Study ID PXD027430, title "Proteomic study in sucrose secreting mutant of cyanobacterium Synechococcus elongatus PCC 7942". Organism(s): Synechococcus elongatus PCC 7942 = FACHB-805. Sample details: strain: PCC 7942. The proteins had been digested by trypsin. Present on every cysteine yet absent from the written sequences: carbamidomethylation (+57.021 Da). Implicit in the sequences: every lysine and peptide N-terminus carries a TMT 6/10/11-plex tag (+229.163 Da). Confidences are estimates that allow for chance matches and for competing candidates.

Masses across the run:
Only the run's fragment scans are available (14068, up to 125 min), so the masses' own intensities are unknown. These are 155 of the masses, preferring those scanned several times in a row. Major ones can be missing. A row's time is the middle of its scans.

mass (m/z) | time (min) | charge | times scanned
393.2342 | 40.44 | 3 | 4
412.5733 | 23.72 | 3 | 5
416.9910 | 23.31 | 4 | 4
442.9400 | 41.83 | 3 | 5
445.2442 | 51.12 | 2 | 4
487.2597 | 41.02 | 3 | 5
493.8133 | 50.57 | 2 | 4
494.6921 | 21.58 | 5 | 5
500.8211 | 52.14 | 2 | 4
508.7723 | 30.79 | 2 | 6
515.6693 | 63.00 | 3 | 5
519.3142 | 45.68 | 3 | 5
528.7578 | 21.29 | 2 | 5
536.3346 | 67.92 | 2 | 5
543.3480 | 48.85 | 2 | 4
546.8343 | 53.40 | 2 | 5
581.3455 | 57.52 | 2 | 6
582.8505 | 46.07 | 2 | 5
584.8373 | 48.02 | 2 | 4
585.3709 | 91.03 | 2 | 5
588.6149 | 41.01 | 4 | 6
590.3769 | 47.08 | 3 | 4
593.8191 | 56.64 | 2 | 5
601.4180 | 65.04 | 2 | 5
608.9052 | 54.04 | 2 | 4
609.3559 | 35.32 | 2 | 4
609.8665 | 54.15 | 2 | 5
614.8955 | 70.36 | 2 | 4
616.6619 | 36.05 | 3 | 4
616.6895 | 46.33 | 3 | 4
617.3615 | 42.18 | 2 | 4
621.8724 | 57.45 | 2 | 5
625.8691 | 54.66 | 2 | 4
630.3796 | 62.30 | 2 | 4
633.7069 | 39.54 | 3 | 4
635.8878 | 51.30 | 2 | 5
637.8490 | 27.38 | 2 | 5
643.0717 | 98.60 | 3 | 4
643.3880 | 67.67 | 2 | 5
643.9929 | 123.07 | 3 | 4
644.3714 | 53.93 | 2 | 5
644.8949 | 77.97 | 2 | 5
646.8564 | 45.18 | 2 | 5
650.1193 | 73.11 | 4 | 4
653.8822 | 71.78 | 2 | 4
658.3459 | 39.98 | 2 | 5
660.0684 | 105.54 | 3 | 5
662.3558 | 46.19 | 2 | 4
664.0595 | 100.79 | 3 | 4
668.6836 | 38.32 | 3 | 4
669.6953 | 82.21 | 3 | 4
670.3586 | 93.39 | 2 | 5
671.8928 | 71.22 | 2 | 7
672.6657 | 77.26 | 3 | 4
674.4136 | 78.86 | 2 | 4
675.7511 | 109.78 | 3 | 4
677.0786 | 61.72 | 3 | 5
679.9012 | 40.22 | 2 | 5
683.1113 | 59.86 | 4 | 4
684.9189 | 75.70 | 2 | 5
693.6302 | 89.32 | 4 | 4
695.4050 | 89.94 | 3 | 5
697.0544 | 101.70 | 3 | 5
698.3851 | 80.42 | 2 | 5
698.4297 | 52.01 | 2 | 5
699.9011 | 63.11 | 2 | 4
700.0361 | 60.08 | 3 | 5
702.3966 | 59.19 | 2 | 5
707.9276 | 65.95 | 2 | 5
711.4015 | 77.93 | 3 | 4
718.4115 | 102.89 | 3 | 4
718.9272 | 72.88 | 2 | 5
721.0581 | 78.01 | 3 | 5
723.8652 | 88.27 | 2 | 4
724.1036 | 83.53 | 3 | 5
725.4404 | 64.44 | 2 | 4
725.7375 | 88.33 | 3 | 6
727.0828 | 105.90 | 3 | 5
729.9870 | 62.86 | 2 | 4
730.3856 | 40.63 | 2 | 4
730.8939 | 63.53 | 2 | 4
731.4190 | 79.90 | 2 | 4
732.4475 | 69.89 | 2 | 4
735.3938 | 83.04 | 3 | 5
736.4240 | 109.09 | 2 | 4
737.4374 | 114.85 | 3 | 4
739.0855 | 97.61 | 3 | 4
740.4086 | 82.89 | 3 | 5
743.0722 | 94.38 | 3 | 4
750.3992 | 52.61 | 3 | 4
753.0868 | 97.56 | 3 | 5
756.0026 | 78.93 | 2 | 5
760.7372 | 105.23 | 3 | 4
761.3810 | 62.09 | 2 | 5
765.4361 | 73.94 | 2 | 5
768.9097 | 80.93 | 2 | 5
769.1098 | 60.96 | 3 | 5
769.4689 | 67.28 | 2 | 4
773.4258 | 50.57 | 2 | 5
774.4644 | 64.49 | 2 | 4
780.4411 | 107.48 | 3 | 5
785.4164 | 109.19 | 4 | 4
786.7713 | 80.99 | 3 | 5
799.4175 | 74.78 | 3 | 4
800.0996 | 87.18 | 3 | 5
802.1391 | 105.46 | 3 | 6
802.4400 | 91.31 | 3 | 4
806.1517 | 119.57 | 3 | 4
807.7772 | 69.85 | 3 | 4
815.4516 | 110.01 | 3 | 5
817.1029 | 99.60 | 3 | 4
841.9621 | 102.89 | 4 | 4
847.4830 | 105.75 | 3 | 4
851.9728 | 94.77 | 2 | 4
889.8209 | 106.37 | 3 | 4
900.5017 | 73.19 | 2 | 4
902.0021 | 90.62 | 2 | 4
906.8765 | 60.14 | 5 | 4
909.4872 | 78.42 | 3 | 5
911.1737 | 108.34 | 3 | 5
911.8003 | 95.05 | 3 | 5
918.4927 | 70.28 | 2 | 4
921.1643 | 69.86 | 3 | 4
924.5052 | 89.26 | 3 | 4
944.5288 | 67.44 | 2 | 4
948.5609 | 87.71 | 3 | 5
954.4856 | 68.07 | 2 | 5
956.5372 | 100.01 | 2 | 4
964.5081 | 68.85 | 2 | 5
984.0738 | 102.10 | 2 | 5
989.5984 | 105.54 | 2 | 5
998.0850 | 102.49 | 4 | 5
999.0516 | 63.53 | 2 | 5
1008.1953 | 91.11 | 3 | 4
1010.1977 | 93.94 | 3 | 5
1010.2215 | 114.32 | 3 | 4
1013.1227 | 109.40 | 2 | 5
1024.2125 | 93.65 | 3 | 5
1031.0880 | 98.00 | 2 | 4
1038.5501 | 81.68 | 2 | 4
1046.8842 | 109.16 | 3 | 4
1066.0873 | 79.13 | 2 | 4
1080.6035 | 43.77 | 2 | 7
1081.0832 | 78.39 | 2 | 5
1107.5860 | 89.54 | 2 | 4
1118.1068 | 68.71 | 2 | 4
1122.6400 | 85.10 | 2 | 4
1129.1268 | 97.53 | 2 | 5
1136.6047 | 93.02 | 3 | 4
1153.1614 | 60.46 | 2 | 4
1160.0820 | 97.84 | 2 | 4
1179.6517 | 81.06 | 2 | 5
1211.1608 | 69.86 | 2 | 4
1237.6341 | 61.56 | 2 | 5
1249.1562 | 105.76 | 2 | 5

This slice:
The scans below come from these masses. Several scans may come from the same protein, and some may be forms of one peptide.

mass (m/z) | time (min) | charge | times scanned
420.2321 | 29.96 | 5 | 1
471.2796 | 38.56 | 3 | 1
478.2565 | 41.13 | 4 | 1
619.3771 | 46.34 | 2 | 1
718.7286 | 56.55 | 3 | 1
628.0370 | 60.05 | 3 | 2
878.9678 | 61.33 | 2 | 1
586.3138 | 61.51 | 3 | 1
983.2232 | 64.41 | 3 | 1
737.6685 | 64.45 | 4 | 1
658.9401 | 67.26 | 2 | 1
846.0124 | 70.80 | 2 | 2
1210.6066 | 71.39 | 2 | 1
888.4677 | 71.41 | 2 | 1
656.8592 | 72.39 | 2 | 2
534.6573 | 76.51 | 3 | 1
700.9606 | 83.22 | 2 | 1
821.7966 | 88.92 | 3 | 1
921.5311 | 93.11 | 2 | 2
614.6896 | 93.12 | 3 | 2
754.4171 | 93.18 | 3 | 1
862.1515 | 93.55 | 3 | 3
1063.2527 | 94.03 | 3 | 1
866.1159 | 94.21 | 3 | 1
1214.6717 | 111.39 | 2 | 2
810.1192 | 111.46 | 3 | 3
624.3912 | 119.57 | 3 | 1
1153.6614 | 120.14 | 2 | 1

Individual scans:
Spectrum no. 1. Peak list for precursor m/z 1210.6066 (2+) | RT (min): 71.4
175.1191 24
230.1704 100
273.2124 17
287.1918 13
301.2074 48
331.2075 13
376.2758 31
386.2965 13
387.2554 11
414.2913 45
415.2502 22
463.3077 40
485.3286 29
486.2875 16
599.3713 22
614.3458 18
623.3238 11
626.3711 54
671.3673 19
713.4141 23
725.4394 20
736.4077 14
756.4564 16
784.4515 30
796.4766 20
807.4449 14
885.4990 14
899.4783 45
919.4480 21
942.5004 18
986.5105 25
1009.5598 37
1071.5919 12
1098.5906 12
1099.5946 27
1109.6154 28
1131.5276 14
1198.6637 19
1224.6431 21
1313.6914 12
Leading candidate: GQAQGLTWFAPDEEQGLTSR (prob. 0.99)
Peaks accounted for: y1 (175.1191), y8 (919.4480), y10 (1131.5276), b1 (287.1918), b2 (415.2502), b3 (486.2875), b4 (614.3458), b5 (671.3673), b6 (784.4515), b7 (885.4990), a2 (387.2554), a6 (756.4564), whole tag (230.1704)

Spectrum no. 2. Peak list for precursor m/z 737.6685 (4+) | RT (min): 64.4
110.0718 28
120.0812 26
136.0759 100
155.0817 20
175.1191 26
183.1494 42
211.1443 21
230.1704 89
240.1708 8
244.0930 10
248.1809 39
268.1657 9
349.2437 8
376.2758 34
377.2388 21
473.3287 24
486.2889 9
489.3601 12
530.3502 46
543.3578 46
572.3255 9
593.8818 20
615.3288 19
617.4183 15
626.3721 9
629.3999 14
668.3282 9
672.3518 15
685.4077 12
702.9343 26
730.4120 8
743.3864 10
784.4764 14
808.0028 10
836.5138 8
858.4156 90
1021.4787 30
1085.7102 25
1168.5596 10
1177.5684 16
Leading candidate: ANAEGADYVGVGPIFATPTKPGK (prob. 0.99)
Peaks accounted for: y1 (376.2758), y3 (530.3502), y6 (1085.7102), y6²⁺ (543.3578), y7²⁺ (593.8818), y8²⁺ (629.3999), y9²⁺ (702.9343), y11²⁺ (808.0028), y12²⁺ (836.5138), b3 (486.2889), b4 (615.3288), b5 (672.3518), b6 (743.3864), b7 (858.4156), b8 (1021.4787), b10 (1177.5684), int(GP) (155.0817), int(PI-CO) (183.1494), int(PI) (211.1443), int(GAD) (244.0930), int(GPI) (268.1657), immonium F (120.0812), immonium Y (136.0759), whole tag (230.1704)

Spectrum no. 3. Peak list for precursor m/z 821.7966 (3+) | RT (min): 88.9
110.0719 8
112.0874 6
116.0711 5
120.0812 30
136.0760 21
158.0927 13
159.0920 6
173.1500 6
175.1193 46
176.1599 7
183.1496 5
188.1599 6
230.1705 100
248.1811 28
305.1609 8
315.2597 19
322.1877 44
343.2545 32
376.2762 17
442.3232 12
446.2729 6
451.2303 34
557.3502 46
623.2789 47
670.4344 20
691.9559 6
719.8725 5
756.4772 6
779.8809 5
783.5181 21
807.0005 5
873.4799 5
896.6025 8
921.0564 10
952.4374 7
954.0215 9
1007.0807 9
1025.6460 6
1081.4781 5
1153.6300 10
Leading candidate: LVDLLIEKETIDGDEFR (prob. 0.99)
Peaks accounted for: y1 (175.1193), y2 (322.1877), y3 (451.2303), y5 (623.2789), y8 (952.4374), y9 (1081.4781), y10²⁺ (719.8725), y14²⁺ (954.0215), b1 (343.2545), b2 (442.3232), b3 (557.3502), b4 (670.4344), b5 (783.5181), b6 (896.6025), b7 (1025.6460), b8²⁺ (691.9559), b9²⁺ (756.4772), b10²⁺ (807.0005), b12²⁺ (921.0564), b14²⁺ (1007.0807), y1-NH3 (158.0927), y2-NH3 (305.1609), a1 (315.2597), immonium R-NH3 (112.0874), immonium F (120.0812), whole tag (230.1705)

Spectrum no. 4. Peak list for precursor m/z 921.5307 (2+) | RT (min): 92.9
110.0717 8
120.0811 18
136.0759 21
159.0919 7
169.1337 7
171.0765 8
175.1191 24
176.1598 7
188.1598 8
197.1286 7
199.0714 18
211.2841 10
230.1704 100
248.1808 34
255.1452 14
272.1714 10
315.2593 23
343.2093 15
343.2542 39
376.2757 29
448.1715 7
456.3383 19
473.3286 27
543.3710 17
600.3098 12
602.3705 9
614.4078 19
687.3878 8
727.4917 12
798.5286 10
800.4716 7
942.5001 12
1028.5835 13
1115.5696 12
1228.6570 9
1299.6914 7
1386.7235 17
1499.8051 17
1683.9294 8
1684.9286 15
Leading candidate: LLSAIATTLEQEAPR (prob. 0.99)
Peaks accounted for: y1 (175.1191), y2 (272.1714), y3 (343.2093), y5 (600.3098), y10 (1115.5696), y11 (1228.6570), y12 (1299.6914), y13 (1386.7235), y14 (1499.8051), b1 (343.2542), b2 (456.3383), b3 (543.3710), b4 (614.4078), b5 (727.4917), b6 (798.5286), y2-NH3 (255.1452), a1 (315.2593), whole tag (230.1704)

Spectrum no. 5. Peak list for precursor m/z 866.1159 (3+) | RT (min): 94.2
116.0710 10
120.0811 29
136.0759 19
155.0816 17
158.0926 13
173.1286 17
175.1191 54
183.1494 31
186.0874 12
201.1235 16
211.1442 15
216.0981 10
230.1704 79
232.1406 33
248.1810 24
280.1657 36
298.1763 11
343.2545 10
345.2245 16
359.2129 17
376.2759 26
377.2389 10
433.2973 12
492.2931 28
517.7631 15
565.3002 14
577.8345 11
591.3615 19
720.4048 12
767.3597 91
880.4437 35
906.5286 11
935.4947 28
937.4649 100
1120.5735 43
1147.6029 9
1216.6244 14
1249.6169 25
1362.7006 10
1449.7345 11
Leading candidate: FGMSDLGPLSLEGQSQEVFLGR (prob. 0.99)
Peaks accounted for: y1 (175.1191), y2 (232.1406), y3 (345.2245), y4 (492.2931), y5 (591.3615), y6 (720.4048), y8 (935.4947), y10 (1120.5735), y11 (1249.6169), y12 (1362.7006), y13 (1449.7345), b1 (377.2389), b3 (565.3002), b5 (767.3597), b6 (880.4437), b7 (937.4649), b9 (1147.6029), y1-NH3 (158.0926), b10-H2O (1216.6244), int(GP) (155.0816), int(LS-CO) (173.1286), int(PL-CO) (183.1494), int(GQ) (186.0874), int(LS) (201.1235), int(PL) (211.1442), int(QS) (216.0981), int(PLS-H2O) (280.1657), int(PLS) (298.1763), immonium F (120.0811), whole tag (230.1704)

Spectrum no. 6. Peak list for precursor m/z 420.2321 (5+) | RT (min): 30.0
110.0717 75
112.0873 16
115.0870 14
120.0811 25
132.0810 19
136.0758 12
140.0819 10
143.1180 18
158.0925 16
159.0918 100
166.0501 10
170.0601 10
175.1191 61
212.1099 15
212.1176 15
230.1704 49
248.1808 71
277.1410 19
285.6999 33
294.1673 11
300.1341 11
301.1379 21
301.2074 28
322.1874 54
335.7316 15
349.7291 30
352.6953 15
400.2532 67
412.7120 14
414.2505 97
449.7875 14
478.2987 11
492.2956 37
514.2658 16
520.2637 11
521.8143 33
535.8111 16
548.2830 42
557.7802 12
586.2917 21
Leading candidate: ALRQEVGSWHRPEFR (prob. 0.99)
Peaks accounted for: y1 (175.1191), y2 (322.1874), y4 (548.2830), y5²⁺ (352.6953), y7²⁺ (514.2658), y8²⁺ (557.7802), y9²⁺ (586.2917), b1 (301.2074), b3²⁺ (285.6999), b4²⁺ (349.7291), b5²⁺ (414.2505), b7²⁺ (492.2956), b8²⁺ (535.8111), y1-NH3 (158.0925), y6-NH3²⁺ (412.7120), int(HR) (294.1673), int(HRPE) (520.2637), immonium H (110.0717), immonium R-NH3 (112.0873), immonium F (120.0811), immonium W (159.0918), whole tag (230.1704)

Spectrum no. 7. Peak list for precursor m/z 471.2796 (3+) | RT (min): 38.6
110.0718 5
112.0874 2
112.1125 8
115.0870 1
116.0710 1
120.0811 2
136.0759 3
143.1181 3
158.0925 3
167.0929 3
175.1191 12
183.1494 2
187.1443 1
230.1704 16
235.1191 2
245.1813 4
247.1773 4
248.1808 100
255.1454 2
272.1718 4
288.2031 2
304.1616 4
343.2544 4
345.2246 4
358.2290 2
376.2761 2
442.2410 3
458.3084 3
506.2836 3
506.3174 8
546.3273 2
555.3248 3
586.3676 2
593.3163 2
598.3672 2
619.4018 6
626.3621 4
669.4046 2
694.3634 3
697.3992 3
Leading candidate: LYLVTSPHPR (prob. 0.99)
Peaks accounted for: y1 (175.1191), y2 (272.1718), y4 (506.2836), y5 (593.3163), y6 (694.3634), b1 (343.2544), b2 (506.3174), b3 (619.4018), y1-NH3 (158.0925), y2-NH3 (255.1454), immonium H (110.0718), immonium R-NH3 (112.0874), immonium Y (136.0759), whole tag (230.1704)

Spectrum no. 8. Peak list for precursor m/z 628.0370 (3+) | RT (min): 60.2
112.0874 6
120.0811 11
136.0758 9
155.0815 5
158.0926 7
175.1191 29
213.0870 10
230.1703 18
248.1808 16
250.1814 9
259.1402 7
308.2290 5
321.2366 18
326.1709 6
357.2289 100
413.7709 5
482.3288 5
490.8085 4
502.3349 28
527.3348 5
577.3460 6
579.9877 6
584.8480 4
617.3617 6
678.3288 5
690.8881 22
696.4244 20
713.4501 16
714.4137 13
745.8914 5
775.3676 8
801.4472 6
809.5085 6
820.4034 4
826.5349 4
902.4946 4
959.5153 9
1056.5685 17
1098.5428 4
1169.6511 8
Leading candidate: LRVDLPGTSPDLITR (prob. 0.99)
Peaks accounted for: y1 (175.1191), y4 (502.3349), y5 (617.3617), y6 (714.4137), y7 (801.4472), y8 (902.4946), y9 (959.5153), y10 (1056.5685), y11 (1169.6511), b2²⁺ (250.1814), b4 (713.4501), b4²⁺ (357.2289), b5 (826.5349), b5²⁺ (413.7709), b7²⁺ (490.8085), b9²⁺ (584.8480), b11²⁺ (690.8881), y1-NH3 (158.0926), y2-NH3 (259.1402), b2-NH3 (482.3288), b4-NH3 (696.4244), b5-NH3 (809.5085), int(PG) (155.0815), int(PD) (213.0870), int(DLP) (326.1709), immonium R-NH3 (112.0874), whole tag (230.1703)

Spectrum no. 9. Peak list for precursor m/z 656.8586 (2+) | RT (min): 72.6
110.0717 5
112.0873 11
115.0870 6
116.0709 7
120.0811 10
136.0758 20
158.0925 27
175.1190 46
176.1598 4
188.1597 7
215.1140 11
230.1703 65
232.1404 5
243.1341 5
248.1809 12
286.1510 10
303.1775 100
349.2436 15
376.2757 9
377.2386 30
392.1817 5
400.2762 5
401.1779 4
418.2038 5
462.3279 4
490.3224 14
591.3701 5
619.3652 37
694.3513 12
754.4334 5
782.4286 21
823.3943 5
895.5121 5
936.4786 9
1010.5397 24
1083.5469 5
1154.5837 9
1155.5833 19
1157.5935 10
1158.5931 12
Leading candidate: FLEYLDAGR (prob. 0.99)
Peaks accounted for: y1 (175.1190), y2 (232.1404), y3 (303.1775), y4 (418.2038), y6 (694.3513), y7 (823.3943), y8 (936.4786), b1 (377.2386), b2 (490.3224), b3 (619.3652), b4 (782.4286), b5 (895.5121), b6 (1010.5397), y1-NH3 (158.0925), y2-NH3 (215.1140), y3-NH3 (286.1510), y4-NH3 (401.1779), a1 (349.2436), a2 (462.3279), a3 (591.3701), a4 (754.4334), int(LE) (243.1341), int(YLD) (392.1817), immonium R-NH3 (112.0873), immonium F (120.0811), immonium Y (136.0758), whole tag (230.1703)

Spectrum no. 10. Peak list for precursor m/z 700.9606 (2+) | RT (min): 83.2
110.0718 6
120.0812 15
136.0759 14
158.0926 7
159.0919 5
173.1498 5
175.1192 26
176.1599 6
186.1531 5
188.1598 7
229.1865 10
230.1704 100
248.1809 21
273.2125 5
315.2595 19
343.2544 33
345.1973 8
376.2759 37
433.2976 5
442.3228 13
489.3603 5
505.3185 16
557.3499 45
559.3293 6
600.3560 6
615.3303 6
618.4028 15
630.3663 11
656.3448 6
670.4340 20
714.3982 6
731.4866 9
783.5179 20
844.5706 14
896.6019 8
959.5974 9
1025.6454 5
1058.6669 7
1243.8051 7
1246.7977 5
Against scan 3, this peptide measures about 1062.46 Da lighter. Recurring here: scan 3's b1, b2, b3, b4, b5, b6 and b7.
Leading candidate: LVDLLIEK (prob. 0.99)
Peaks accounted for: y1 (376.2759), y2 (505.3185), y3 (618.4028), y4 (731.4866), y5 (844.5706), y6 (959.5974), y7 (1058.6669), b1 (343.2544), b2 (442.3228), b3 (557.3499), b4 (670.4340), b5 (783.5179), b6 (896.6019), b7 (1025.6454), a1 (315.2595), whole tag (230.1704)

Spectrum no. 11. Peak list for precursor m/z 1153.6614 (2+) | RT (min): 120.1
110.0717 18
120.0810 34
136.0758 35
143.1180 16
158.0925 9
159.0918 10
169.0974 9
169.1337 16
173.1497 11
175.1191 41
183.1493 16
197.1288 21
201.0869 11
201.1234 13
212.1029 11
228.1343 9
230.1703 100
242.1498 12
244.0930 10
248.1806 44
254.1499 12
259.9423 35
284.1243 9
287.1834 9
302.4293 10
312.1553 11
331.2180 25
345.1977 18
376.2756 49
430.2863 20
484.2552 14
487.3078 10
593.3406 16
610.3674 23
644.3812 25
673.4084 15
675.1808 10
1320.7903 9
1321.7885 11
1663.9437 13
Leading candidate: TVVDNLDELLEILPPQLR (prob. 0.90)
Peaks accounted for: y1 (175.1191), y5 (610.3674), y11 (1320.7903), b1 (331.2180), b2 (430.2863), b4 (644.3812), y1-NH3 (158.0925), y5-NH3 (593.3406), whole tag (230.1703), y11 M+1 (1321.7885)

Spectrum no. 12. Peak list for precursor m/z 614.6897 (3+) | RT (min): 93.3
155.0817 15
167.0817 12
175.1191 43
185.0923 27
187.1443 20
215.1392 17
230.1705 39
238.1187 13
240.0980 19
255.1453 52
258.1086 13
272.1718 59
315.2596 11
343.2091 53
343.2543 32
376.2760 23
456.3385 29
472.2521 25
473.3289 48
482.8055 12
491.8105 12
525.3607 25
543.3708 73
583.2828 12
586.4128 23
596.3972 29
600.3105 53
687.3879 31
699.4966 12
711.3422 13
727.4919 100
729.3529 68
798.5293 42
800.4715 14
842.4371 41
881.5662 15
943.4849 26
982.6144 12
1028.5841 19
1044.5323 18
The same neutral mass as scan 4, in a different charge state and at about the same time. Shared peaks include that scan's b2, b3, b5, b6, y1, y2, y3 and y5.
Leading candidate: LLSAIATTLEQEAPR (prob. 0.99)
Peaks accounted for: y1 (175.1191), y2 (272.1718), y3 (343.2091), y4 (472.2521), y5 (600.3105), y6 (729.3529), y7 (842.4371), y8 (943.4849), y9 (1044.5323), b1 (343.2543), b2 (456.3385), b3 (543.3708), b5 (727.4919), b6 (798.5293), y2-NH3 (255.1453), y5-NH3 (583.2828), y6-H2O (711.3422), b3-H2O (525.3607), b4-H2O (596.3972), b7-H2O (881.5662), b8-H2O (982.6144), a1 (315.2596), a5 (699.4966), int(TL-CO) (187.1443), int(TL) (215.1392), int(EQ-H2O) (240.0980), int(EQ) (258.1086), whole tag (230.1705)

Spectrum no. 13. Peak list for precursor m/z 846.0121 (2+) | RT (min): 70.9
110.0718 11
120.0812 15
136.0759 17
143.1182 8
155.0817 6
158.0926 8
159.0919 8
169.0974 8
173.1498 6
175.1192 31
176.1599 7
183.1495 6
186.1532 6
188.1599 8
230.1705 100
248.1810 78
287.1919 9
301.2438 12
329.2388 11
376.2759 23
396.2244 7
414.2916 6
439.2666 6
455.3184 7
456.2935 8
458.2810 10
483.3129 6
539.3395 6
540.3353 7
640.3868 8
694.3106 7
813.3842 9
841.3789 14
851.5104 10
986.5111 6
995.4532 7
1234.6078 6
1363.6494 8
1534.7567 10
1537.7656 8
Leading candidate: GPVGLEGLVTYK (prob. 0.99)
Peaks accounted for: y1 (376.2759), y2 (539.3395), y3 (640.3868), b1 (287.1919), b3 (483.3129), b4 (540.3353), a3 (455.3184), immonium Y (136.0759), whole tag (230.1705)

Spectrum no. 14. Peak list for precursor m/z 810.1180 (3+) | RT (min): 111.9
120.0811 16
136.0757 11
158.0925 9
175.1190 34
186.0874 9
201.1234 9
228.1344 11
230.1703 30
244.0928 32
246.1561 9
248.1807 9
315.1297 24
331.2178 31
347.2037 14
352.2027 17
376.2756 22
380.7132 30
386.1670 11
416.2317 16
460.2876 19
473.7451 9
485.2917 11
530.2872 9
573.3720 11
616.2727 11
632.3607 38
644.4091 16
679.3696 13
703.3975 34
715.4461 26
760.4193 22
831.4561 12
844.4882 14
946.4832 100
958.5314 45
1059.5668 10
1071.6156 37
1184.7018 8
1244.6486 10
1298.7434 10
Leading candidate: TPGFAGADLANLLNEAAILTAR (prob. 0.99)
Peaks accounted for: y1 (175.1190), y2 (246.1561), y3 (347.2037), y4 (460.2876), y5 (573.3720), y6 (644.4091), y7 (715.4461), y8 (844.4882), y9 (958.5314), y10 (1071.6156), y11 (1184.7018), y12 (1298.7434), b1 (331.2178), b3 (485.2917), b4 (632.3607), b5 (703.3975), b6 (760.4193), b7 (831.4561), b8 (946.4832), b9 (1059.5668), b11 (1244.6486), y1-NH3 (158.0925), int(AN) (186.0874), int(NL) (228.1344), int(NE) (244.0928), int(NEA) (315.1297), int(NEAA) (386.1670), immonium F (120.0811), whole tag (230.1703)

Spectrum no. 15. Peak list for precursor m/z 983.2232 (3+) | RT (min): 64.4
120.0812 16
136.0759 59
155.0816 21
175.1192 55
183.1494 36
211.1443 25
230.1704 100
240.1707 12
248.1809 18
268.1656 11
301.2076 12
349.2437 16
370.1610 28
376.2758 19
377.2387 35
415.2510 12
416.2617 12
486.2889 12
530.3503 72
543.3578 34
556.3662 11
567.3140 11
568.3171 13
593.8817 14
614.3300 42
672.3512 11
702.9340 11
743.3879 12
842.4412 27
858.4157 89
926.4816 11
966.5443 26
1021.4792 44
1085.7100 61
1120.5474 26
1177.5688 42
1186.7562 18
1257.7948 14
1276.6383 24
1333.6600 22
The same neutral mass as scan 2, at another charge and at about the same time. The peaks in common include scan 2's b8, b10, y1, y3, y6, y6²⁺, y7²⁺ and y9²⁺.
Leading candidate: ANAEGADYVGVGPIFATPTKPGK (prob. 0.99)
Peaks accounted for: y1 (376.2758), y3 (530.3503), y6 (1085.7100), y6²⁺ (543.3578), y7 (1186.7562), y7²⁺ (593.8817), y8 (1257.7948), y9²⁺ (702.9340), b1 (301.2076), b2 (415.2510), b3 (486.2889), b5 (672.3512), b6 (743.3879), b7 (858.4157), b8 (1021.4792), b9 (1120.5474), b10 (1177.5688), b11 (1276.6383), b12 (1333.6600), int(GP) (155.0816), int(PI-CO) (183.1494), int(PI) (211.1443), int(GPI) (268.1656), int(PTK) (556.3662), immonium F (120.0812), immonium Y (136.0759), whole tag (230.1704)

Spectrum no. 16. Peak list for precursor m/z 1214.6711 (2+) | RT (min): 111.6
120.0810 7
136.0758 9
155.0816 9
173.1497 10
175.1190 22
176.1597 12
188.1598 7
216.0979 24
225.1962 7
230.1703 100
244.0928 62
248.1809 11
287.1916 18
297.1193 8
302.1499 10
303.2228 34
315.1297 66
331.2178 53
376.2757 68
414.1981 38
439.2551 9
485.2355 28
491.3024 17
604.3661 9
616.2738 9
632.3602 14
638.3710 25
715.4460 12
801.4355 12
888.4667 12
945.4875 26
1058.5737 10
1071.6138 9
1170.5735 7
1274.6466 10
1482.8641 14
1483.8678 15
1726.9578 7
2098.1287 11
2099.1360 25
The same neutral mass as scan 14, at another charge and at about the same time. Recurring here: that scan's b1, b4, y1, y7 and y10.
Leading candidate: TPGFAGADLANLLNEAAILTAR (prob. 0.90)
Peaks accounted for: y1 (175.1190), y7 (715.4460), y10 (1071.6138), y14 (1482.8641), y21 (2098.1287), b1 (331.2178), b4 (632.3602), a1 (303.2228), a4 (604.3661), int(GAD) (244.0928), int(NEA-H2O) (297.1193), int(PGF) (302.1499), int(NEA) (315.1297), int(DLAN) (414.1981), immonium F (120.0810), whole tag (230.1703), y14 M+1 (1483.8678), y21 M+1 (2099.1360)

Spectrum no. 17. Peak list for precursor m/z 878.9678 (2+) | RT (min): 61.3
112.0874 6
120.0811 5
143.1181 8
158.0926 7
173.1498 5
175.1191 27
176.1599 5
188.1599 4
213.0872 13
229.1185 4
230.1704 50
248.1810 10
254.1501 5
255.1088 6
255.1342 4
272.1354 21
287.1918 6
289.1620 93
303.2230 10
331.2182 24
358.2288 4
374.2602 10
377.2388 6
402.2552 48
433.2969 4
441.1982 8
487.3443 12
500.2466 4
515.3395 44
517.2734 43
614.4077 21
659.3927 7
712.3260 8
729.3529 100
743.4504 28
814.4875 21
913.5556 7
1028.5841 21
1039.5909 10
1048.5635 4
Leading candidate: TAIVEAVDPDLDNR (prob. 0.99)
Peaks accounted for: y1 (175.1191), y2 (289.1620), y4 (517.2734), y6 (729.3529), b1 (331.2182), b2 (402.2552), b3 (515.3395), b4 (614.4077), b5 (743.4504), b6 (814.4875), b7 (913.5556), b8 (1028.5841), y1-NH3 (158.0926), y2-NH3 (272.1354), y4-NH3 (500.2466), y6-NH3 (712.3260), a1 (303.2230), a2 (374.2602), a3 (487.3443), int(DP) (213.0872), int(VE) (229.1185), int(DPDL) (441.1982), immonium R-NH3 (112.0874), whole tag (230.1704)

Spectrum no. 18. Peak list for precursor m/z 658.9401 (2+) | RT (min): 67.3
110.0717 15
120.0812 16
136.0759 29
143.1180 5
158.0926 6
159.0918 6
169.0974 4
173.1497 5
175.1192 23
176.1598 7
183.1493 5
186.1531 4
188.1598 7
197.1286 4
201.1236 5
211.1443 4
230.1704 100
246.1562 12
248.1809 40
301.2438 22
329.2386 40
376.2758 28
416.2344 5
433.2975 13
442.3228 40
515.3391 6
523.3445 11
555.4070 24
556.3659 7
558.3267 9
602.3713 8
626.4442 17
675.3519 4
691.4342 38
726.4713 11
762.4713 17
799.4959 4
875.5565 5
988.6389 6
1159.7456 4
Leading candidate: VLIAPAFK (prob. 0.99)
Peaks accounted for: y1 (376.2758), y2 (523.3445), y4 (691.4342), y5 (762.4713), y6 (875.5565), y7 (988.6389), b1 (329.2386), b2 (442.3228), b3 (555.4070), b4 (626.4442), a1 (301.2438), int(AP) (169.0974), immonium F (120.0812), whole tag (230.1704)

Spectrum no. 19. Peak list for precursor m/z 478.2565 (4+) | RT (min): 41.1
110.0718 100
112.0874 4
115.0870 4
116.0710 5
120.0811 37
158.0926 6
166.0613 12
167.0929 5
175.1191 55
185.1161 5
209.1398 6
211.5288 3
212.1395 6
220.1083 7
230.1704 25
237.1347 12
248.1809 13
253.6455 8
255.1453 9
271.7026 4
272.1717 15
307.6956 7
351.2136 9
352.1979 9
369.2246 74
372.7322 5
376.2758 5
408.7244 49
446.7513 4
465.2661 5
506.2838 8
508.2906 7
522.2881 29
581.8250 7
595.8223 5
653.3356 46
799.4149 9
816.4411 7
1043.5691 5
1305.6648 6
Leading candidate: LRDSDINFDVHPPR (prob. 0.99)
Peaks accounted for: y1 (175.1191), y2 (272.1717), y3 (369.2246), y3²⁺ (185.1161), y4 (506.2838), y4²⁺ (253.6455), b3²⁺ (307.6956), b4²⁺ (351.2136), b5 (816.4411), b5²⁺ (408.7244), b6²⁺ (465.2661), b7 (1043.5691), b7²⁺ (522.2881), b8²⁺ (595.8223), b9 (1305.6648), b9²⁺ (653.3356), y1-NH3 (158.0926), y2-NH3 (255.1453), y3-NH3 (352.1979), b5-NH3 (799.4149), int(VH-CO) (209.1398), int(VH) (237.1347), immonium H (110.0718), immonium R-NH3 (112.0874), immonium F (120.0811), whole tag (230.1704)

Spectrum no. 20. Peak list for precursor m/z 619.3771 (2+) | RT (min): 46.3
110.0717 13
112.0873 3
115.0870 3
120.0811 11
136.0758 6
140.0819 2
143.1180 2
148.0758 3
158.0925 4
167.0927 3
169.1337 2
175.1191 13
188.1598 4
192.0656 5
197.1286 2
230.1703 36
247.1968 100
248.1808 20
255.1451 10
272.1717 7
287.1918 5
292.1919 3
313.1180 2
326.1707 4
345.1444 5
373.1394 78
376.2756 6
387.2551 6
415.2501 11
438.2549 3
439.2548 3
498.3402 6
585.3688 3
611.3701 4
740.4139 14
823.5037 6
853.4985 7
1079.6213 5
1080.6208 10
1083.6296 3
Leading candidate: GQPVELLPR (prob. 0.99)
Peaks accounted for: y1 (175.1191), y2 (272.1717), y4 (498.3402), y7 (823.5037), b1 (287.1918), b2 (415.2501), b4 (611.3701), b5 (740.4139), b6 (853.4985), y1-NH3 (158.0925), y2-NH3 (255.1451), a2 (387.2551), int(PVE) (326.1707), int(PVEL) (439.2548), immonium R-NH3 (112.0873), whole tag (230.1703)

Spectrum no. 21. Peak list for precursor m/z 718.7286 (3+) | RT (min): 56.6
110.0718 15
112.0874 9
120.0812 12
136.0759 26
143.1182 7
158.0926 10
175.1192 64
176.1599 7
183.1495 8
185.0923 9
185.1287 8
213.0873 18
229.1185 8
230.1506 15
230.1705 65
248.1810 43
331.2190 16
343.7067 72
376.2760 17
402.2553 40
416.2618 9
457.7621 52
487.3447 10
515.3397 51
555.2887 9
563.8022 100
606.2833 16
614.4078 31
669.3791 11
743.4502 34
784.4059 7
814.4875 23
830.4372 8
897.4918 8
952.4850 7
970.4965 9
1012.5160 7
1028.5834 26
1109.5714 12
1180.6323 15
Compared with scan 17, the neutral mass is about 397.24 Da heavier. Shared peaks include that scan's b1, b2, b3, b4, b5, b6, b8 and y1.
Leading candidate: TAIVEAVDPDLDNRLQR (prob. 0.99)
Peaks accounted for: y1 (175.1192), y3 (416.2618), y5²⁺ (343.7067), y7²⁺ (457.7621), y9²⁺ (563.8022), b1 (331.2190), b2 (402.2553), b3 (515.3397), b4 (614.4078), b5 (743.4502), b6 (814.4875), b8 (1028.5834), y1-NH3 (158.0926), y5-NH3 (669.3791), y6-NH3 (784.4059), y7-NH3 (897.4918), y8-NH3 (1012.5160), y9-NH3 (1109.5714), y9-NH3²⁺ (555.2887), a3 (487.3447), int(DP-CO) (185.0923), int(AI) (185.1287), int(DP) (213.0873), int(VE) (229.1185), immonium R-NH3 (112.0874), whole tag (230.1705)

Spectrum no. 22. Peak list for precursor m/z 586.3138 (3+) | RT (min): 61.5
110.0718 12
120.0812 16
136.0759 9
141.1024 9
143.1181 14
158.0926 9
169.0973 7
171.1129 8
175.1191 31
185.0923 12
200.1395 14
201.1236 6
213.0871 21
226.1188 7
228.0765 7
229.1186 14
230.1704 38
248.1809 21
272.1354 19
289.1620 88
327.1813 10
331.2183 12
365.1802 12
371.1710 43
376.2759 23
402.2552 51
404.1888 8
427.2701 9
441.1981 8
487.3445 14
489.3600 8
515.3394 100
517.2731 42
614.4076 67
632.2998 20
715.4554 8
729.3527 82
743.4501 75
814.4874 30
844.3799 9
The same neutral mass as scan 17, at another charge and at about the same time. Recurring here: scan 17's b3, b4, b5, b6, y1, y2, y4 and y6.
Leading candidate: TAIVEAVDPDLDNR (prob. 0.99)
Peaks accounted for: y1 (175.1191), y2 (289.1620), y3 (404.1888), y4 (517.2731), y5 (632.2998), y6 (729.3527), y6²⁺ (365.1802), y7 (844.3799), b1 (331.2183), b2 (402.2552), b3 (515.3394), b4 (614.4076), b5 (743.4501), b6 (814.4874), y1-NH3 (158.0926), y2-NH3 (272.1354), a3 (487.3445), a5 (715.4554), int(AV-CO) (143.1181), int(AV) (171.1129), int(DP-CO) (185.0923), int(VE-CO) (201.1236), int(DP) (213.0871), int(VE) (229.1186), int(DPDL) (441.1981), whole tag (230.1704)

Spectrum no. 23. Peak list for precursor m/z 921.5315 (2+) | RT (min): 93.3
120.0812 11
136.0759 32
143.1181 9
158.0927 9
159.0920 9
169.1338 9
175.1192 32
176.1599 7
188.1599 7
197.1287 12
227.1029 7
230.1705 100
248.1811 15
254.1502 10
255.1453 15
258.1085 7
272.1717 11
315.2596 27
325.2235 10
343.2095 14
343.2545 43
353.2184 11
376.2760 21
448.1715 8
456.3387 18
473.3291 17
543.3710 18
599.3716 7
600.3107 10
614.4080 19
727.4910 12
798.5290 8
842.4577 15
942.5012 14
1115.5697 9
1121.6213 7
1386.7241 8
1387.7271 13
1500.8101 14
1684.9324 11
The same neutral mass as scan 12, at another charge and at about the same time. Shared peaks include that scan's b2, b3, b5, b6, y1, y2, y3 and y5.
Leading candidate: LLSAIATTLEQEAPR (prob. 0.99)
Peaks accounted for: y1 (175.1192), y2 (272.1717), y3 (343.2095), y5 (600.3107), y10 (1115.5697), y13 (1386.7241), b1 (343.2545), b2 (456.3387), b3 (543.3710), b4 (614.4080), b5 (727.4910), b6 (798.5290), y1-NH3 (158.0927), y2-NH3 (255.1453), a1 (315.2596), whole tag (230.1705), y13 M+1 (1387.7271)

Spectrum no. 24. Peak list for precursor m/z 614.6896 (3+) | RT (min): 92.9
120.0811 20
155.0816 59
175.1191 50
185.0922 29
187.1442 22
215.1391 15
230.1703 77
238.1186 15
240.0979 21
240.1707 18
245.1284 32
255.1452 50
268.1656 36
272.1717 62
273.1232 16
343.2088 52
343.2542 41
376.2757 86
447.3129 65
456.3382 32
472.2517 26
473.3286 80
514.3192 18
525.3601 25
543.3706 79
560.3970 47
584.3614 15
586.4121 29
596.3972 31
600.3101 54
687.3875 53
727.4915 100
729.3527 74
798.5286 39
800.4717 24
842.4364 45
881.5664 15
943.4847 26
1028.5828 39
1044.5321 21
Same neutral mass as scan 4, in a different charge state and at about the same time. Recurring here: scan 4's b2, b3, b5, b6, y1, y2, y3 and y5.
Leading candidate: LLSAIATTLEQEAPR (prob. 0.99)
Peaks accounted for: y1 (175.1191), y2 (272.1717), y3 (343.2088), y4 (472.2517), y5 (600.3101), y6 (729.3527), y7 (842.4364), y8 (943.4847), y9 (1044.5321), b1 (343.2542), b2 (456.3382), b3 (543.3706), b5 (727.4915), b6 (798.5286), y2-NH3 (255.1452), b3-H2O (525.3601), b4-H2O (596.3972), b7-H2O (881.5664), int(TL-CO) (187.1442), int(TL) (215.1391), whole tag (230.1703)

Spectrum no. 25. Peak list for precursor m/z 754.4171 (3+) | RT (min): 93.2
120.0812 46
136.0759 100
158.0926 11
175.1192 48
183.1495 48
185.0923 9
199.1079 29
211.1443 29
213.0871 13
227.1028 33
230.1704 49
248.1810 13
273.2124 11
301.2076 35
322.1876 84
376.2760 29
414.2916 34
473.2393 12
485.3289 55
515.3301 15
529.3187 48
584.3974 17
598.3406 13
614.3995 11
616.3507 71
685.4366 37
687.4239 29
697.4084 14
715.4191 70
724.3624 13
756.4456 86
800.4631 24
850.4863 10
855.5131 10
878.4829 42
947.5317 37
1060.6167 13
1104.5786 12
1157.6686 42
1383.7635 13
Leading candidate: AIDSVYPEPLFDAVLVQR (prob. 0.99)
Peaks accounted for: y1 (175.1192), y4 (515.3301), y5 (614.3995), y6 (685.4366), y7 (800.4631), y8 (947.5317), y9 (1060.6167), y10 (1157.6686), y12 (1383.7635), b1 (301.2076), b2 (414.2916), b3 (529.3187), b4 (616.3507), b5 (715.4191), b6 (878.4829), b8 (1104.5786), y1-NH3 (158.0926), b4-H2O (598.3406), b5-H2O (697.4084), a1 (273.2124), a5 (687.4239), a6 (850.4863), int(PL-CO) (183.1495), int(PE-CO) (199.1079), int(PL) (211.1443), int(PE) (227.1028), int(PLFD) (473.2393), immonium F (120.0812), immonium Y (136.0759), whole tag (230.1704)

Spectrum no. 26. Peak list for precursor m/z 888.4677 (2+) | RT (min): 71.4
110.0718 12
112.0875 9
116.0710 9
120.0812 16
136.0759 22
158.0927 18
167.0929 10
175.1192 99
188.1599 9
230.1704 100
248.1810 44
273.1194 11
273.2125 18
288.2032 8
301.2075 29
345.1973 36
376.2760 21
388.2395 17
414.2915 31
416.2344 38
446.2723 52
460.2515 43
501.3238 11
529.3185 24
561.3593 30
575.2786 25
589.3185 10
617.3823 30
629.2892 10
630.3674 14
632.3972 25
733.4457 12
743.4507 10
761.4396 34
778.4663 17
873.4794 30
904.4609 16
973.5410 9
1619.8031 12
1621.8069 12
Leading candidate: DAITLTEIDDAVDR (prob. 0.99)
Peaks accounted for: y1 (175.1192), y4 (460.2515), y5 (575.2786), b1 (345.1973), b2 (416.2344), b3 (529.3185), b4 (630.3674), b5 (743.4507), b7 (973.5410), y1-NH3 (158.0927), y2-NH3 (273.1194), a2 (388.2395), a3 (501.3238), immonium R-NH3 (112.0875), whole tag (230.1704)

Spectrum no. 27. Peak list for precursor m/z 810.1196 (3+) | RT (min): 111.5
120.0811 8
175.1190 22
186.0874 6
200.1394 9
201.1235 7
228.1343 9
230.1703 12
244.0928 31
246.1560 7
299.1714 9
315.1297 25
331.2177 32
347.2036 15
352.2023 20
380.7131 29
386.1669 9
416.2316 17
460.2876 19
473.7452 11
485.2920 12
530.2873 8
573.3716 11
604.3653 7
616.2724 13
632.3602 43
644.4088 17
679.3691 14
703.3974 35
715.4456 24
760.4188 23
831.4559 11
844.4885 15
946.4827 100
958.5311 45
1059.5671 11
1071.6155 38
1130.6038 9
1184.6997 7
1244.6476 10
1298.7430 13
The same precursor as scan 14 and at about the same time. Recurring here: that scan's y5, y6, y7, y8, y9, y10, y11 and y12.
Leading candidate: TPGFAGADLANLLNEAAILTAR (prob. 0.99)
Peaks accounted for: y1 (175.1190), y2 (246.1560), y3 (347.2036), y4 (460.2876), y5 (573.3716), y6 (644.4088), y7 (715.4456), y8 (844.4885), y9 (958.5311), y10 (1071.6155), y11 (1184.6997), y12 (1298.7430), b1 (331.2177), b3 (485.2920), b4 (632.3602), b5 (703.3974), b6 (760.4188), b7 (831.4559), b8 (946.4827), b9 (1059.5671), b10 (1130.6038), b11 (1244.6476), a4 (604.3653), int(AN) (186.0874), int(NL-CO) (200.1394), int(NL) (228.1343), int(NE) (244.0928), int(LAN) (299.1714), int(NEA) (315.1297), int(NEAA) (386.1669), immonium F (120.0811), whole tag (230.1703)

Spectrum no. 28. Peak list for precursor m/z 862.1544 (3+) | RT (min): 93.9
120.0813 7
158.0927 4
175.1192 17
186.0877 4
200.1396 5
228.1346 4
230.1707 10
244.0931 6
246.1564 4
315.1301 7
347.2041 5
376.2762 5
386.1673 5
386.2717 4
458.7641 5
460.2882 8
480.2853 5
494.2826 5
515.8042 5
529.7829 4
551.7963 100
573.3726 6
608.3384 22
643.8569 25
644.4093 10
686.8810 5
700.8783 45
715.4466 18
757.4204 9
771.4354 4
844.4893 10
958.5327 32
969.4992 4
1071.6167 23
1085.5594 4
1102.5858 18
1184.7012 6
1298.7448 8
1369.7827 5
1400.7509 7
Against scan 27, this peptide measures about 156.10 Da heavier. Shared peaks include that scan's y5, y6, y7, y8, y9, y10, y11 and y12. Moved by the same mass: that scan's b8 to 1102.5858 (b9 here), b11 to 1400.7509 (b12 here).
Leading candidate: RTPGFAGADLANLLNEAAILTAR (prob. 0.99)
Peaks accounted for: y1 (175.1192), y2 (246.1564), y3 (347.2041), y4 (460.2882), y5 (573.3726), y6 (644.4093), y7 (715.4466), y8 (844.4893), y9 (958.5327), y10 (1071.6167), y11 (1184.7012), y12 (1298.7448), y13 (1369.7827), b1 (386.2717), b7²⁺ (458.7641), b8²⁺ (494.2826), b9 (1102.5858), b9²⁺ (551.7963), b10²⁺ (608.3384), b11²⁺ (643.8569), b12 (1400.7509), b12²⁺ (700.8783), b13²⁺ (757.4204), y1-NH3 (158.0927), b5-NH3 (771.4354), b9-NH3 (1085.5594), int(AN) (186.0877), int(NL-CO) (200.1396), int(NL) (228.1346), int(NE) (244.0931), int(NEA) (315.1301), int(NEAA) (386.1673), immonium F (120.0813), whole tag (230.1707)

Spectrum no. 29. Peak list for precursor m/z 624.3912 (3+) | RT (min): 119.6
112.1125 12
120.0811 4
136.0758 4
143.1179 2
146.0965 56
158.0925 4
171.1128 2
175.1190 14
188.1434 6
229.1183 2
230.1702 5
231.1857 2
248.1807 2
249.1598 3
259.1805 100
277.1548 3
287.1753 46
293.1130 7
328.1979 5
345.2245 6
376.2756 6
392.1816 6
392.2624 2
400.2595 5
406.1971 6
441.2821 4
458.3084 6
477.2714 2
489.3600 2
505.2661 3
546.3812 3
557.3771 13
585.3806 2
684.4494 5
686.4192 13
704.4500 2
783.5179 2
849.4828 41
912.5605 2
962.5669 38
Leading candidate: LLEVVEAALSAGLK (prob. 0.90)
Peaks accounted for: y1 (376.2756), y2 (489.3600), y3 (546.3812), y5 (704.4500), b3 (585.3806), b4 (684.4494), b5 (783.5179), b6 (912.5605), whole tag (230.1702)

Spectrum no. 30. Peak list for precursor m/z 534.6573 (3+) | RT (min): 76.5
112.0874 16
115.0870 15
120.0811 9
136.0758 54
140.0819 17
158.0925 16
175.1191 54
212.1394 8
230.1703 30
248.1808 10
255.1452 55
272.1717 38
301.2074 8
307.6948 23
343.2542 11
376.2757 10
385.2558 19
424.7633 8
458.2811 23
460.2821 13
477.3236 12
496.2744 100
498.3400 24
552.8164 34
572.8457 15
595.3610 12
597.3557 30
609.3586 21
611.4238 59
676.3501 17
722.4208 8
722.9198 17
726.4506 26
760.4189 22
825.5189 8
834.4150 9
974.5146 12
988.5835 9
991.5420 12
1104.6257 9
Leading candidate: LDRYVDLIIPR (prob. 0.99)
Peaks accounted for: y1 (175.1191), y2 (272.1717), y3 (385.2558), y4 (498.3400), y5 (611.4238), y6 (726.4506), y7 (825.5189), y8 (988.5835), y9²⁺ (572.8457), b1 (343.2542), b2 (458.2811), b3²⁺ (307.6948), b6 (991.5420), b6²⁺ (496.2744), b7 (1104.6257), b7²⁺ (552.8164), b8²⁺ (609.3586), y1-NH3 (158.0925), y2-NH3 (255.1452), b3-NH3 (597.3557), b4-NH3 (760.4189), b6-NH3 (974.5146), immonium R-NH3 (112.0874), immonium Y (136.0758), whole tag (230.1703)

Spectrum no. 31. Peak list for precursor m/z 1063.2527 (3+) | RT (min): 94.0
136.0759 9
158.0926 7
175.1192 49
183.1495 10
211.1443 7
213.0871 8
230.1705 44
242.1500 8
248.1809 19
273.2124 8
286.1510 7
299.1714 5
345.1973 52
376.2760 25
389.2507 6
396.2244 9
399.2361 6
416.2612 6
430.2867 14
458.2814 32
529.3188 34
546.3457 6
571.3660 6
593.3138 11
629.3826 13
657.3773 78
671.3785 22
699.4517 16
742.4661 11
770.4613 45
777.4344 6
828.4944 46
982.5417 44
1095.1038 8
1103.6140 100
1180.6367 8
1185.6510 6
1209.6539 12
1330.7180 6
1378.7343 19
Leading candidate: DLAQLPDPLGQIQIDRELDEGLILQR (prob. 0.90)
Peaks accounted for: y1 (175.1192), y3 (416.2612), y6 (699.4517), y7 (828.4944), y10 (1185.6510), y11²⁺ (671.3785), y19²⁺ (1103.6140), y21²⁺ (1209.6539), b1 (345.1973), b2 (458.2814), b3 (529.3188), b4 (657.3773), b5 (770.4613), b7 (982.5417), b19²⁺ (1180.6367), y1-NH3 (158.0926), y2-NH3 (286.1510), y3-NH3 (399.2361), y19-NH3²⁺ (1095.1038), a2 (430.2867), a4 (629.3826), a5 (742.4661), int(LP-CO) (183.1495), int(LP) (211.1443), int(PD) (213.0871), int(QL) (242.1500), int(LGQ) (299.1714), int(PLGQ) (396.2244), whole tag (230.1705)

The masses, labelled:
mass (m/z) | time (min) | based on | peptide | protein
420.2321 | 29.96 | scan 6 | ALRQEVGSWHRPEFR | thiE
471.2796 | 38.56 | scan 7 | LYLVTSPHPR | thiE
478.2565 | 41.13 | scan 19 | LRDSDINFDVHPPR | ftsH
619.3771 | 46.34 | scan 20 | GQPVELLPR | Single-stranded nucleic acid binding R3H (Q31QL2)
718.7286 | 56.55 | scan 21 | TAIVEAVDPDLDNRLQR | ftsH
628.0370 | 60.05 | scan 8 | LRVDLPGTSPDLITR | ftsH
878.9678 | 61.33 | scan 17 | TAIVEAVDPDLDNR | ftsH
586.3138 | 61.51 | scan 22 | TAIVEAVDPDLDNR | ftsH
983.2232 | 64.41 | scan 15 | ANAEGADYVGVGPIFATPTKPGK | thiE
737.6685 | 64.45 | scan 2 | ANAEGADYVGVGPIFATPTKPGK | thiE
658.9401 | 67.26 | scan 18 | VLIAPAFK | Single-stranded nucleic acid binding R3H (Q31QL2)
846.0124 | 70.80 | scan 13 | GPVGLEGLVTYK | proA
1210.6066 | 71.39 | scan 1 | GQAQGLTWFAPDEEQGLTSR | ftsH
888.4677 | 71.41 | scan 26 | DAITLTEIDDAVDR | ftsH
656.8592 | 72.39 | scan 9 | FLEYLDAGR | ftsH
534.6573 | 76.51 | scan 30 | LDRYVDLIIPR | proA
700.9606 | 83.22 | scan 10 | LVDLLIEK | ftsH
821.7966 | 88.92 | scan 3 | LVDLLIEKETIDGDEFR | ftsH
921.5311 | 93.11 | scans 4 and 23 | LLSAIATTLEQEAPR | proA
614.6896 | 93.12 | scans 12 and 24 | LLSAIATTLEQEAPR | proA
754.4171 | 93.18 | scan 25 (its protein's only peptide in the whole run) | AIDSVYPEPLFDAVLVQR | Putative gluconeogenesis factor (Q31RA1) (rests on one peptide)
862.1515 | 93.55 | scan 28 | RTPGFAGADLANLLNEAAILTAR | ftsH
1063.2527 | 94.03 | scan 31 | DLAQLPDPLGQIQIDRELDEGLILQR | proA
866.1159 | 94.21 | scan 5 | FGMSDLGPLSLEGQSQEVFLGR | ftsH
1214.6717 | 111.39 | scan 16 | TPGFAGADLANLLNEAAILTAR | ftsH
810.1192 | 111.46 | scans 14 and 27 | TPGFAGADLANLLNEAAILTAR | ftsH
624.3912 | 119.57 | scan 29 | LLEVVEAALSAGLK | thiE
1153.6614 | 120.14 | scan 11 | TVVDNLDELLEILPPQLR | Single-stranded nucleic acid binding R3H (Q31QL2)

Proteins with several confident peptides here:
- Scans 1, 3, 5, 8, 9, 10, 14, 16, 17, 19, 21, 22, 26, 27 and 28: 12 peptides of ATP-dependent zinc metalloprotease FtsH (ftsH, Q31PP7). These scans cover residues 49-57, 69-114, 374-396, 400-413, 461-480, 528-549 and 594-610 of its 630 residues.
- Scans 2, 6, 7, 15 and 29: 4 peptides of Thiamine-phosphate synthase (thiE, Q31PD2). These scans cover residues 51-65, 150-173 and 257-279 of its 343 residues.
- Scans 4, 12, 13, 23, 24, 30 and 31: 4 peptides of Gamma-glutamyl phosphate reductase (proA, Q31KX4). These scans cover residues 33-47, 88-113, 194-204 and 394-405 of its 431 residues.
- Scans 11, 18 and 20: 3 peptides of Single-stranded nucleic acid binding R3H (Synpcc7942_0625, Q31QL2). These scans cover residues 21-38, 345-352 and 545-553 of its 588 residues.